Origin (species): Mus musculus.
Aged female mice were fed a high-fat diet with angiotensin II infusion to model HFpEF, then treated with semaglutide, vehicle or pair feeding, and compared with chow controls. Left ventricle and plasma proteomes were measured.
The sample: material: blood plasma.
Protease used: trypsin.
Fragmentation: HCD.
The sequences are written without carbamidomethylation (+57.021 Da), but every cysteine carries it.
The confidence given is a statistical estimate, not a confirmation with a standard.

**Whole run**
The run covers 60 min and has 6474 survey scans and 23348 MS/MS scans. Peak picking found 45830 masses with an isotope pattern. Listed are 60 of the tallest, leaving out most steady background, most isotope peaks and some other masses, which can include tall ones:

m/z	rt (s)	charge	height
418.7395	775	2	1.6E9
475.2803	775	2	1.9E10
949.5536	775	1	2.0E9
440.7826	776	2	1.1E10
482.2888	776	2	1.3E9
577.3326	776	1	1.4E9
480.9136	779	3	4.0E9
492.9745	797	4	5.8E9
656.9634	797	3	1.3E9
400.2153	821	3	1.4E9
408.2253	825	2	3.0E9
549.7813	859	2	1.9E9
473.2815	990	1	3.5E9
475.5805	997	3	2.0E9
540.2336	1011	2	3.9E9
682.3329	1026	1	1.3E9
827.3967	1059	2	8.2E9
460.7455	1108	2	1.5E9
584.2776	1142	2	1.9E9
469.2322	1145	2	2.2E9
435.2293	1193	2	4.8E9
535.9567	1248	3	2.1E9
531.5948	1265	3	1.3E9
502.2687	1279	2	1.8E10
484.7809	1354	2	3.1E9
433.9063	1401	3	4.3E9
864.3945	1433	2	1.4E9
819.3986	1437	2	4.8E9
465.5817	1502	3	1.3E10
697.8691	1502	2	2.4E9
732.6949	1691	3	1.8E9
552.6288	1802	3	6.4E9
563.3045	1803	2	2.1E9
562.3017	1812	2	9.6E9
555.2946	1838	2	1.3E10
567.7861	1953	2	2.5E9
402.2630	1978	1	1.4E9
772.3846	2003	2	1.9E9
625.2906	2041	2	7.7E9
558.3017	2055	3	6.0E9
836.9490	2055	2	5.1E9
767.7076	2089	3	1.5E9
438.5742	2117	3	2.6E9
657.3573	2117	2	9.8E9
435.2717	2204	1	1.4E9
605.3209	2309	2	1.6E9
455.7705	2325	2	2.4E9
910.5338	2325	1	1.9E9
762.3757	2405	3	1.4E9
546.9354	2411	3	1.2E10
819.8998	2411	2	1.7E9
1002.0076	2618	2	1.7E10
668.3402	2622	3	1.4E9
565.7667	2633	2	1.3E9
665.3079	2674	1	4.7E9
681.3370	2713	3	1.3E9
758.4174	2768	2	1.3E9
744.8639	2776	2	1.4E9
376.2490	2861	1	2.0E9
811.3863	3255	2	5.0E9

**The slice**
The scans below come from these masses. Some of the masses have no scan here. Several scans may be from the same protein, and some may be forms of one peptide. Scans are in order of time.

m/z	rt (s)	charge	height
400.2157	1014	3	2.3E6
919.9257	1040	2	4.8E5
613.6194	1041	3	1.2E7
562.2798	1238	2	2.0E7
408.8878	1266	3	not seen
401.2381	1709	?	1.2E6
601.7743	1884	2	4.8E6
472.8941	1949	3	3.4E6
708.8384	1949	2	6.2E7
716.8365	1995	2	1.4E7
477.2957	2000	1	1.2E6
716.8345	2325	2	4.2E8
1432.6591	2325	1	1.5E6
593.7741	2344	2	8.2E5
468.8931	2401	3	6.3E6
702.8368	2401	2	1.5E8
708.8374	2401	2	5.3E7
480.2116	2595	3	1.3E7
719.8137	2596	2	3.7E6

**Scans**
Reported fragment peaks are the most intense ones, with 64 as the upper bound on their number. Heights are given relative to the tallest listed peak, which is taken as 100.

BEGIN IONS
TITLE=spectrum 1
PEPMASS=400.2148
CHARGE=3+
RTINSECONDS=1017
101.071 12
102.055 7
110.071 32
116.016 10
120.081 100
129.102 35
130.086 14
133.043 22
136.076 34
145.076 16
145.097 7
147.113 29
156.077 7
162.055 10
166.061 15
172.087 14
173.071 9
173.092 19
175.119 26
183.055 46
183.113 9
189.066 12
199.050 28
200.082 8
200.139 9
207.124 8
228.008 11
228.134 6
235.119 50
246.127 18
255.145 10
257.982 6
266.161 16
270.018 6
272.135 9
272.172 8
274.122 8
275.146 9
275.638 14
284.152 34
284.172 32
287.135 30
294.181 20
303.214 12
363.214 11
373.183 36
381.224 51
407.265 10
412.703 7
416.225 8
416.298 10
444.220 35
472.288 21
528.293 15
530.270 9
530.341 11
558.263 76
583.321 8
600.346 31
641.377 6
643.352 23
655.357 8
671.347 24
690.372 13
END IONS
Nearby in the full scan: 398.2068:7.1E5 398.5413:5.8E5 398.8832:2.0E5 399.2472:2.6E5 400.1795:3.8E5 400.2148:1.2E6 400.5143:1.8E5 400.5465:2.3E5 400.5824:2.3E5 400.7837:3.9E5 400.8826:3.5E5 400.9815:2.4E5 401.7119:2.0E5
Proposed peptide: RDTANLFPHK
Assignment confidence: 0.99
From: Ceruloplasmin (Cp, Q61147)
Peaks accounted for: 120.081 imm(F), 558.263 b5, 381.224 y3, 373.183 b3, 444.220 b4, 129.102 y1-H2O, 110.071 imm(H), 284.172 y2, 287.135 int. TAN, 147.113 y1, 671.347 b6, 643.352 a6, 266.161 y2-H2O, 528.293 y4, 130.086 y1-NH3, 363.214 y3-H2O, 272.135 b2, 530.270 a5, 416.225 a4, 641.377 y5

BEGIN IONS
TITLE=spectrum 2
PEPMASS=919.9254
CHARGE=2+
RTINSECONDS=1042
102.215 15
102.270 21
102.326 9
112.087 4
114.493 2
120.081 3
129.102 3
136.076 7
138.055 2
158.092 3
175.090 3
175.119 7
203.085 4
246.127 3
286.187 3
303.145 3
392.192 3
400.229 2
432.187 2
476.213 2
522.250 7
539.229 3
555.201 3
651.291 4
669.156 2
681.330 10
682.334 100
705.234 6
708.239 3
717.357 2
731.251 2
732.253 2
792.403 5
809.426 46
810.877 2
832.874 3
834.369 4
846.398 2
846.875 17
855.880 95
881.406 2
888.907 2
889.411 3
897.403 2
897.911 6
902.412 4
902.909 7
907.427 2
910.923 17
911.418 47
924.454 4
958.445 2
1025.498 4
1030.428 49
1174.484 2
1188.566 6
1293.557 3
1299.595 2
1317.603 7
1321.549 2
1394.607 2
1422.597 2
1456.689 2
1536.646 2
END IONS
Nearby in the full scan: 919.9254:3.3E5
Proposed peptide: MAYREYTDGSFTNRK
Assignment confidence: 0.99
From: Ceruloplasmin (Cp, Q61147)
Peaks accounted for: 1030.428 b8, 911.418 parent-NH3^2, 809.426 y7, 910.923 parent-H2O^2, 846.875 b14^2, 1317.603 y11, 522.250 b4, 136.076 imm(Y), 1188.566 y10, 792.403 y7-NH3, 112.087 imm(R-NH3), 1025.498 y9, 924.454 y8, 203.085 b2, 651.291 b5, 286.187 y2-NH3, 129.102 y1-H2O, 120.081 imm(F), 175.090 a2, 1293.557 a11, 1321.549 b11, 1299.595 y11-H2O, 1422.597 b12, 1174.484 b10, 1536.646 b13, 400.229 y3-NH3, 1456.689 y12-NH3, 1394.607 a12, 907.427 y8-NH3

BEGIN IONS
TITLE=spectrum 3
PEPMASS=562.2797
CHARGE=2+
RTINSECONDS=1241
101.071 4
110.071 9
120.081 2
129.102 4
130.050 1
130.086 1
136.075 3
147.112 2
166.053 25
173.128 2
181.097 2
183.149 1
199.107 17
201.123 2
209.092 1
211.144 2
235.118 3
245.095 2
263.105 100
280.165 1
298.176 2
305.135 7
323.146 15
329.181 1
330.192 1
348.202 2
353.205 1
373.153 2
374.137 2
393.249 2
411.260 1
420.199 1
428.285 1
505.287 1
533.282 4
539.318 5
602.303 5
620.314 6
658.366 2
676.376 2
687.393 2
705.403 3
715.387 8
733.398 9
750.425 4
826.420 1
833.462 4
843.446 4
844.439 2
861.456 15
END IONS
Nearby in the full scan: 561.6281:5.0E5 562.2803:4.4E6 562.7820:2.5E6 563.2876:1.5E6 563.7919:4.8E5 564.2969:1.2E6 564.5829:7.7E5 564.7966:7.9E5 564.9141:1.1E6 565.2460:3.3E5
Proposed peptide: GQHPLSIQPM(ox)
Assignment confidence: 0.98
From: Ceruloplasmin (Cp, Q61147)
Peaks accounted for: 263.105 y2, 166.053 y1, 199.107 y2-CH4SO, 861.456 b8, 323.146 b3, 110.071 imm(H), 733.398 b7, 715.387 b7-H2O, 305.135 b3-H2O, 620.314 b6, 539.318 int. PLSIQ, 602.303 b6-H2O, 533.282 b5, 833.462 a8, 101.071 imm(Q), 843.446 b8-H2O, 705.403 a7, 235.118 int. HP, 298.176 int. PLS, 373.153 y3-H2O, 374.137 y3-NH3, 211.144 int. PL, 173.128 int. LS-CO, 245.095 y2-H2O, 348.202 int. HPL, 201.123 int. LS, 505.287 a5, 280.165 int. PLS-H2O, 420.199 b4, 183.149 int. PL-CO, 411.260 int. PLSI, 329.181 int. SIQ

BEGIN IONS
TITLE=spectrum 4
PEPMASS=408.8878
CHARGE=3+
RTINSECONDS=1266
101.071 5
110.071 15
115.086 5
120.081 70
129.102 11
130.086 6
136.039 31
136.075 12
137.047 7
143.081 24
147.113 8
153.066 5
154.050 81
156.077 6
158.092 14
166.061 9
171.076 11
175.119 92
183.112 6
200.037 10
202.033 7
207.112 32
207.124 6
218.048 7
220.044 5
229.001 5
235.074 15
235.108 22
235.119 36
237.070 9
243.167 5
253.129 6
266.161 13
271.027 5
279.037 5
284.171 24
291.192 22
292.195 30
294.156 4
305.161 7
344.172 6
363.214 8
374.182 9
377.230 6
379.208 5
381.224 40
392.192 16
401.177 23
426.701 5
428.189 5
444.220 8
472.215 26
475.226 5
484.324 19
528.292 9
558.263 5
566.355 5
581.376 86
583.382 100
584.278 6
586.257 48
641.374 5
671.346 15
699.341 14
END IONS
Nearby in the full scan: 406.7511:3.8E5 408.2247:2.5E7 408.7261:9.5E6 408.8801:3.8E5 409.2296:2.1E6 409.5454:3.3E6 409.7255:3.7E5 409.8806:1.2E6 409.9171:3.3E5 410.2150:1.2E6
Proposed peptide: (+26)-RDTANLFPHK
Assignment confidence: 0.30
Competing matches: something unlisted, probability 0.70
From: Ceruloplasmin (Cp, Q61147), if the peptide is right
Peaks accounted for: 120.081 imm(F), 381.224 y3, 284.171 y2, 110.071 imm(H), 266.161 y2-H2O, 129.102 y1-H2O, 528.292 y4, 363.214 y3-H2O, 147.113 y1, 130.086 y1-NH3, 584.278 b5, 641.374 y5

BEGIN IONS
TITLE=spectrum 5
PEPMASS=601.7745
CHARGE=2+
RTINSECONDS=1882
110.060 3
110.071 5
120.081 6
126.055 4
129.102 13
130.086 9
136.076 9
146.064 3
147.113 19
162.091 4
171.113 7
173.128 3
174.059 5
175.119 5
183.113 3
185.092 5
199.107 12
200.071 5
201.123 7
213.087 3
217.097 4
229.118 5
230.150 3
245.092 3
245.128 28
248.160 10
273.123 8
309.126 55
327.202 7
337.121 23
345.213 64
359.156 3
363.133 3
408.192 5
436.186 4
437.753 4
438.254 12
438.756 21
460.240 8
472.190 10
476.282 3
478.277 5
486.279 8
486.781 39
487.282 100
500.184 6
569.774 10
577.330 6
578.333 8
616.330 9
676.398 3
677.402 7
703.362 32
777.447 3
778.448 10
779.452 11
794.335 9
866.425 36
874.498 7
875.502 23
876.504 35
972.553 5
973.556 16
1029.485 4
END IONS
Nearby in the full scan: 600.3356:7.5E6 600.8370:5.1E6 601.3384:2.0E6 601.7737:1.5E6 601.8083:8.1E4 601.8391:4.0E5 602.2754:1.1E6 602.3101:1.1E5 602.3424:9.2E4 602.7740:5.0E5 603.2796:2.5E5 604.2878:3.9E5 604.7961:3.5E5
Proposed peptide: (+26)-M(ox)YYSGVDPTK
Assignment confidence: 0.90
From: Ceruloplasmin (Cp, Q61147)
Peaks accounted for: 345.213 y3, 309.126 a2, 866.425 y8, 703.362 y7, 337.121 b2, 147.113 y1, 129.102 y1-H2O, 569.774 parent-CH4SO^2, 248.160 y2, 472.190 a3, 616.330 y6, 794.335 b7-CH4SO, 136.076 imm(Y), 130.086 y1-NH3, 460.240 y4, 273.123 b2-CH4SO, 327.202 y3-H2O, 500.184 b3, 174.059 b1, 436.186 b3-CH4SO, 1029.485 y9, 146.064 a1, 230.150 y2-H2O, 359.156 int. SGVD

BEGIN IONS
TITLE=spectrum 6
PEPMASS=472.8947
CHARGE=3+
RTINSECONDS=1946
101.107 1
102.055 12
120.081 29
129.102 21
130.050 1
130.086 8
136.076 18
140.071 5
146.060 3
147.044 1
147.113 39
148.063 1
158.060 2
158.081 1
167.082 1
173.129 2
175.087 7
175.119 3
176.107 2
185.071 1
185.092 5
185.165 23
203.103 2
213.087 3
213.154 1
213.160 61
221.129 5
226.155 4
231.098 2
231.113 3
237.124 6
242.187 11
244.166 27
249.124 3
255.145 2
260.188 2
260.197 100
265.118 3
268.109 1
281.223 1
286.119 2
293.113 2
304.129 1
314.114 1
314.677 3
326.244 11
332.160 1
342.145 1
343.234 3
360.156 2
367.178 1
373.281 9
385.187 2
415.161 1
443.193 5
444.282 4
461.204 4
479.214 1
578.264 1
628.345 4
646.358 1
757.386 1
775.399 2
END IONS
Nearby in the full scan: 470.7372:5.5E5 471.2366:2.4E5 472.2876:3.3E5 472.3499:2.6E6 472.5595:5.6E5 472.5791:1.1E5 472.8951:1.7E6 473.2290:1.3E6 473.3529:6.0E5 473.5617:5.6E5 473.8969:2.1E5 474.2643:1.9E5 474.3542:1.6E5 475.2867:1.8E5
Proposed peptide: ETFTYEW(ox)TVPK
Assignment confidence: 0.90
From: Ceruloplasmin (Cp, Q61147)
Peaks accounted for: 147.113 y1, 120.081 imm(F), 244.166 y2, 129.102 y1-H2O, 136.076 imm(Y), 102.055 a1, 130.086 y1-NH3, 628.345 y5-H2O, 226.155 y2-H2O, 444.282 y4, 461.204 b4-H2O, 314.677 y5-H2O^2, 213.087 b2-H2O, 343.234 y3, 231.098 b2, 360.156 b3-H2O, 775.399 y6, 203.103 a2, 646.358 y5, 479.214 b4, 101.107 imm(K), 757.386 y6-H2O

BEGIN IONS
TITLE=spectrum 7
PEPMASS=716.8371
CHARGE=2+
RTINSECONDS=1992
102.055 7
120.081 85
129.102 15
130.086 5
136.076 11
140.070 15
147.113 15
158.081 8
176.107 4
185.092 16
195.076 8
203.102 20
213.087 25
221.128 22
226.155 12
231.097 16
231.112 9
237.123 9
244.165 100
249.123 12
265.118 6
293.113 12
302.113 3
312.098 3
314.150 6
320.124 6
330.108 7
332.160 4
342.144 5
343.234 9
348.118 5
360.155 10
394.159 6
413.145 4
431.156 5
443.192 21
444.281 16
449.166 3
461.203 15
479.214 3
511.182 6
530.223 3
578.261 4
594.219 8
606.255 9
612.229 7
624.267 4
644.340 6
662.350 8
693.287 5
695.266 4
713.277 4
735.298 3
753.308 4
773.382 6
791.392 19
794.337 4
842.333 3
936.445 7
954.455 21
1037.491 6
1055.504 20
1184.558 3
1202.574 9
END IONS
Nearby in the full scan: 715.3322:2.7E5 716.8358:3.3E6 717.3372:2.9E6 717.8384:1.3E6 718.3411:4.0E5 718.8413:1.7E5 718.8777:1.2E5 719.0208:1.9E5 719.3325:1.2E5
Relative to scan 6, the neutral mass is about 16.00 Da heavier. The peaks in common include scan 6's b2, b4, y1, y2, y3 and y4. Moved by the same mass: that scan's y5 to 662.350, y6 to 791.392.
Proposed peptide: ETFTYEW(diox)TVPK
Assignment confidence: 0.90
From: Ceruloplasmin (Cp, Q61147)
Peaks accounted for: 244.165 y2, 120.081 imm(F), 213.087 b2-H2O, 221.128 int. TF-CO, 954.455 y7, 1055.504 y8, 203.102 a2, 791.392 y6, 444.281 y4, 231.097 b2, 461.203 b4-H2O, 147.113 y1, 129.102 y1-H2O, 293.113 int. YE, 226.155 y2-H2O, 249.123 int. TF, 136.076 imm(Y), 360.155 b3-H2O, 343.234 y3, 1202.574 y9, 237.123 int. TY-CO, 231.112 int. TF-H2O, 662.350 y5, 102.055 a1, 330.108 int. EW(diox)-H2O, 612.229 int. TYEW(diox), 936.445 y7-H2O, 265.118 int. TY, 511.182 int. YEW(diox), 1037.491 y8-H2O, 394.159 int. TYE, 644.340 y5-H2O, 773.382 y6-H2O, 320.124 int. W(diox)T, 431.156 int. EW(diox)T-H2O, 130.086 y1-NH3, 348.118 int. EW(diox), 624.267 b5-H2O, 753.308 b6-H2O, 302.113 int. W(diox)T-H2O, 449.166 int. EW(diox)T, 479.214 b4, 1184.558 y9-H2O

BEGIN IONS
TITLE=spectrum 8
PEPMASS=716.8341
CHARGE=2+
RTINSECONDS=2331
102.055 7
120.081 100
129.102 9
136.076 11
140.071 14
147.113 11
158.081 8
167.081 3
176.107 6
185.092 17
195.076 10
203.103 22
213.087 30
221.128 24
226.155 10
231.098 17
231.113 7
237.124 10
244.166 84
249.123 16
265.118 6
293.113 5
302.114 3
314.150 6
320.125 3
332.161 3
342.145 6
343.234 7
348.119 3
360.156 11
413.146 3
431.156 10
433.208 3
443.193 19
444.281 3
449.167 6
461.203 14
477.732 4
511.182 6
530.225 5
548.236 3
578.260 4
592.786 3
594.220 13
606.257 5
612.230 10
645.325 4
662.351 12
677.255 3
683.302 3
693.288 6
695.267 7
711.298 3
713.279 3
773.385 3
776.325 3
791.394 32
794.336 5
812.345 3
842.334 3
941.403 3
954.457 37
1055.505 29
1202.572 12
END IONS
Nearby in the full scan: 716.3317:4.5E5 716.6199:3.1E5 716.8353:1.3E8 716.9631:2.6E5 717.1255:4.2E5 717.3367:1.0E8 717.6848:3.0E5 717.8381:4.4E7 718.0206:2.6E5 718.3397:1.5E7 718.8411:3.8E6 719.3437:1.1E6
The same precursor as scan 7, but 6 min later. The peaks in common include that scan's y2, y3, y4, y5, y6, y7, y8 and y9.
Proposed peptide: ETFTYEW(diox)TVPK
Assignment confidence: 0.90
From: Ceruloplasmin (Cp, Q61147)
Peaks accounted for: 120.081 imm(F), 244.166 y2, 954.457 y7, 791.394 y6, 213.087 b2-H2O, 1055.505 y8, 221.128 int. TF-CO, 203.103 a2, 231.098 b2, 249.123 int. TF, 461.203 b4-H2O, 1202.572 y9, 662.351 y5, 360.156 b3-H2O, 136.076 imm(Y), 147.113 y1, 226.155 y2-H2O, 431.156 int. EW(diox)T-H2O, 612.230 int. TYEW(diox), 237.124 int. TY-CO, 129.102 y1-H2O, 231.113 int. TF-H2O, 102.055 a1, 343.234 y3, 449.167 int. EW(diox)T, 511.182 int. YEW(diox), 265.118 int. TY, 293.113 int. YE, 645.325 y5-NH3, 477.732 y7^2, 348.119 int. EW(diox), 548.236 int. EW(diox)TV, 444.281 y4, 320.125 int. W(diox)T, 302.114 int. W(diox)T-H2O, 592.786 y9-H2O^2, 773.385 y6-H2O

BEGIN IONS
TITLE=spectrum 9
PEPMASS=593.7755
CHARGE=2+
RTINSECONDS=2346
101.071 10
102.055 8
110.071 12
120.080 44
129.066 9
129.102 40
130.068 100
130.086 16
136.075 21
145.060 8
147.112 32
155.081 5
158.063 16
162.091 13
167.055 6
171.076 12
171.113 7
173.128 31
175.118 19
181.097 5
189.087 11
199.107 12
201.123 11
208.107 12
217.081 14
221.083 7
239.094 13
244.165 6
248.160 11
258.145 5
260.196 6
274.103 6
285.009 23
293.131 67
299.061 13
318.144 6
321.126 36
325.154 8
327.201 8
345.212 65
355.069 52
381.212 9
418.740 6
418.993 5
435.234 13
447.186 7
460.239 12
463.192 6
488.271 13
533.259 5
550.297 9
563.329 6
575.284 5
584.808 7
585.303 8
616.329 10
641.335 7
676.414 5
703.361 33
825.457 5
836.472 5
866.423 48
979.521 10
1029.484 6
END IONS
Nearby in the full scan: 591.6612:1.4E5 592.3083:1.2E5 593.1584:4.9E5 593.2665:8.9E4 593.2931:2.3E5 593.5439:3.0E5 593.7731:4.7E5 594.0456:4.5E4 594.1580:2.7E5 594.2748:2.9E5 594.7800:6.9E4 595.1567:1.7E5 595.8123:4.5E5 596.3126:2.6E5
Compared with scan 5, the neutral mass is about 16.00 Da lighter. Shared peaks include that scan's y1, y2, y3, y4, y6, y7, y8 and y9. Moved by the same mass: scan 5's b1 to 158.063, b2 to 321.126.
Proposed peptide: (+26)-MYYSGVDPTK
Assignment confidence: 0.85
Competing matches: something unlisted, probability 0.15
From: Ceruloplasmin (Cp, Q61147)
Peaks accounted for: 130.068 a1, 293.131 a2, 345.212 y3, 866.423 y8, 129.102 y1-H2O, 321.126 b2, 703.361 y7, 147.112 y1, 136.075 imm(Y), 130.086 y1-NH3, 158.063 b1, 199.107 int. PT, 460.239 y4, 248.160 y2, 616.329 y6, 327.201 y3-H2O, 145.060 int. SG, 171.113 int. PT-CO, 1029.484 y9, 181.097 int. PT-H2O

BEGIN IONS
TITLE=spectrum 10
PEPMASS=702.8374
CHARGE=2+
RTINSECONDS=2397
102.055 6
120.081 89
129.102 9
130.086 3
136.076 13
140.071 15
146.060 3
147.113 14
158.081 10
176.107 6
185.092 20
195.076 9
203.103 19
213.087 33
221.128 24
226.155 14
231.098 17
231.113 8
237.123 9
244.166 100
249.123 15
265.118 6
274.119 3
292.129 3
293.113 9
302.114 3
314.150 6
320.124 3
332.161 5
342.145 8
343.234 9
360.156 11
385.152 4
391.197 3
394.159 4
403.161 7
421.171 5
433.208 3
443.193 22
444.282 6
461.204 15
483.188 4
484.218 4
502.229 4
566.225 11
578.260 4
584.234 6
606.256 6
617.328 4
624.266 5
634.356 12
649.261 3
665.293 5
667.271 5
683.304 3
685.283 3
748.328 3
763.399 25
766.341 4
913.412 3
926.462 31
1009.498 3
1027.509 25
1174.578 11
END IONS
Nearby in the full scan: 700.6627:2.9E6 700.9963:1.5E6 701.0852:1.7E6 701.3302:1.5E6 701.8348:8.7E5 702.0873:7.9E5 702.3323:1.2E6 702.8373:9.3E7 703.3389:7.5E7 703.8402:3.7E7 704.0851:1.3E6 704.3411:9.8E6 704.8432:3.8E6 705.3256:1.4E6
Relative to scan 6, the neutral mass is about 12.00 Da lighter. Shared peaks include that scan's b2, y1, y2, y3 and y4. Moved by the same mass: scan 6's y5 to 634.356, y6 to 763.399.
Proposed peptide: ETFTYEW(kyn)TVPK
Assignment confidence: 0.90
From: Ceruloplasmin (Cp, Q61147)
Peaks accounted for: 244.166 y2, 120.081 imm(F), 213.087 b2-H2O, 926.462 y7, 763.399 y6, 1027.509 y8, 221.128 int. TF-CO, 203.103 a2, 231.098 b2, 461.204 b4-H2O, 249.123 int. TF, 226.155 y2-H2O, 147.113 y1, 136.076 imm(Y), 634.356 y5, 360.156 b3-H2O, 1174.578 y9, 343.234 y3, 129.102 y1-H2O, 293.113 int. YE, 237.123 int. TY-CO, 231.113 int. TF-H2O, 403.161 int. EW(kyn)T-H2O, 265.118 int. TY, 444.282 y4, 584.234 int. TYEW(kyn), 102.055 a1, 624.266 b5-H2O, 421.171 int. EW(kyn)T, 394.159 int. TYE, 617.328 y5-NH3, 483.188 int. YEW(kyn), 274.119 int. W(kyn)T-H2O, 130.086 y1-NH3, 320.124 int. EW(kyn), 302.114 int. EW(kyn)-H2O, 292.129 int. W(kyn)T, 391.197 int. W(kyn)TV, 1009.498 y8-H2O

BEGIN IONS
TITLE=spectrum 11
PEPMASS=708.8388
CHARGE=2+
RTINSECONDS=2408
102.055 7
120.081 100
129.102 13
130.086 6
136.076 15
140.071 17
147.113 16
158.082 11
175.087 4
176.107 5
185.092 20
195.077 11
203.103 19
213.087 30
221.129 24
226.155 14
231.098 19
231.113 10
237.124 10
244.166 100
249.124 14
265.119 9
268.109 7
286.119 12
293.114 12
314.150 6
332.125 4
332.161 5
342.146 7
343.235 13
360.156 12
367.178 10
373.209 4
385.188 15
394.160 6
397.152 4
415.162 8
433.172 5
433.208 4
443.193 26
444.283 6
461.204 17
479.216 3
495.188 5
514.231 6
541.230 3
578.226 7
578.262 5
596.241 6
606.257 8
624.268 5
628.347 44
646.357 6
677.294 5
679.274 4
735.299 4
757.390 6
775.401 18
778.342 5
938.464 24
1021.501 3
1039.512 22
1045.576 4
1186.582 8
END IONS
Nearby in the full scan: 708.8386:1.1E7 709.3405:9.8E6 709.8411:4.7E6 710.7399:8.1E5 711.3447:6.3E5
The same neutral mass as scan 6, at another charge, but 8 min later. The peaks in common include that scan's b2, b4, y1, y2, y3, y4, y5 and y6.
Proposed peptide: ETFTYEW(ox)TVPK
Assignment confidence: 0.90
From: Ceruloplasmin (Cp, Q61147)
Peaks accounted for: 244.166 y2, 120.081 imm(F), 628.347 y5-H2O, 213.087 b2-H2O, 221.129 int. TF-CO, 938.464 y7, 1039.512 y8, 231.098 b2, 203.103 a2, 775.401 y6, 461.204 b4-H2O, 147.113 y1, 136.076 imm(Y), 249.124 int. TF, 226.155 y2-H2O, 129.102 y1-H2O, 343.235 y3, 293.114 int. YE, 360.156 b3-H2O, 237.124 int. TY-CO, 231.113 int. TF-H2O, 265.119 int. TY, 1186.582 y9, 415.162 int. EW(ox)T-H2O, 102.055 a1, 394.160 int. TYE, 646.357 y5, 444.283 y4, 130.086 y1-NH3, 596.241 int. TYEW(ox), 757.390 y6-H2O, 495.188 int. YEW(ox), 433.172 int. EW(ox)T, 624.268 b5-H2O, 332.125 int. EW(ox), 1021.501 y8-H2O, 479.216 b4, 541.230 int. FTYE

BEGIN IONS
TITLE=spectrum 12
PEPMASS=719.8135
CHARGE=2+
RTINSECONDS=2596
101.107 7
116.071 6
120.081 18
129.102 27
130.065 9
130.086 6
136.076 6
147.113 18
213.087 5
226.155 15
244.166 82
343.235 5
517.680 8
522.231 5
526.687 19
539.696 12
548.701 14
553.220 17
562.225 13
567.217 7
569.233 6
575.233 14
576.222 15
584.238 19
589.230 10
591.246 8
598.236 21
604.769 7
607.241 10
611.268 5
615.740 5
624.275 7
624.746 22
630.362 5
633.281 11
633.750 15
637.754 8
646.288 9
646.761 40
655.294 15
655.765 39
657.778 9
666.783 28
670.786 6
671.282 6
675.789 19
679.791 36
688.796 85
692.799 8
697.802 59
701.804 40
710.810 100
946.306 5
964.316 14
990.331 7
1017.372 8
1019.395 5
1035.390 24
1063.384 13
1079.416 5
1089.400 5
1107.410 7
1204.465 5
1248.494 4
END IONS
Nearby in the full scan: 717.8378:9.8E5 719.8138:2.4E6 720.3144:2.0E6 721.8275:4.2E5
Compared with scan 7, this peptide measures about 5.95 Da heavier. The peaks in common include scan 7's y1, y2 and y3.
Proposed peptide: ETFTYEWTVPK with a calcium ion in place of two protons (+37.947 Da) (unlocalised)
Assignment confidence: 0.90
From: Ceruloplasmin (Cp, Q61147)
Peaks accounted for: 710.810 parent-H2O^2, 244.166 y2, 129.102 y1-H2O, 147.113 y1, 120.081 imm(F), 655.294 y10^2, 226.155 y2-H2O, 646.288 y10-H2O^2, 101.107 imm(K), 604.769 y9^2, 130.086 y1-NH3, 136.076 imm(Y), 630.362 y5, 343.235 y3, 213.087 b2-H2O, 522.231 y8-H2O^2

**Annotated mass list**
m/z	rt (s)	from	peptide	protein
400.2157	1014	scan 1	RDTANLFPHK	Cp
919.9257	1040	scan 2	MAYREYTDGSFTNRK	Cp
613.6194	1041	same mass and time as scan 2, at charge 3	MAYREYTDGSFTNRK	Cp
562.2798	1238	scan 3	GQHPLSIQPM(ox)	Cp
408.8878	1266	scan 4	(+26)-RDTANLFPHK (only a guess)	Cp, if the peptide is right
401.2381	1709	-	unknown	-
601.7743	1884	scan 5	(+26)-M(ox)YYSGVDPTK	Cp
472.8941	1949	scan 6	ETFTYEW(ox)TVPK	Cp
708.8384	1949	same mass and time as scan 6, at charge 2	ETFTYEW(ox)TVPK	Cp
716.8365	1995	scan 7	ETFTYEW(diox)TVPK	Cp
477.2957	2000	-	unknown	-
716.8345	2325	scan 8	ETFTYEW(diox)TVPK	Cp
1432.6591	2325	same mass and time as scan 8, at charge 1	ETFTYEW(diox)TVPK	Cp
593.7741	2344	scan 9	(+26)-MYYSGVDPTK	Cp
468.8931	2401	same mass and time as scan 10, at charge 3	ETFTYEW(kyn)TVPK	Cp
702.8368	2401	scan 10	ETFTYEW(kyn)TVPK	Cp
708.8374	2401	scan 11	ETFTYEW(ox)TVPK	Cp
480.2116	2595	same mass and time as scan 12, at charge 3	ETFTYEWTVPK + a calcium ion in place of two protons (+37.947 Da) (site open)	Cp
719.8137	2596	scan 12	ETFTYEWTVPK with a calcium ion in place of two protons (+37.947 Da) (unlocalised)	Cp

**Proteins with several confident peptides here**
- Scans 1, 2, 3, 5, 6, 7, 8, 9, 10, 11 and 12: 5 peptides of Ceruloplasmin (Cp, Q61147). These scans cover residues 422-436, 468-477, 508-518, 533-542 and 667-676 of its 1061 residues. Scan 4 may belong here too.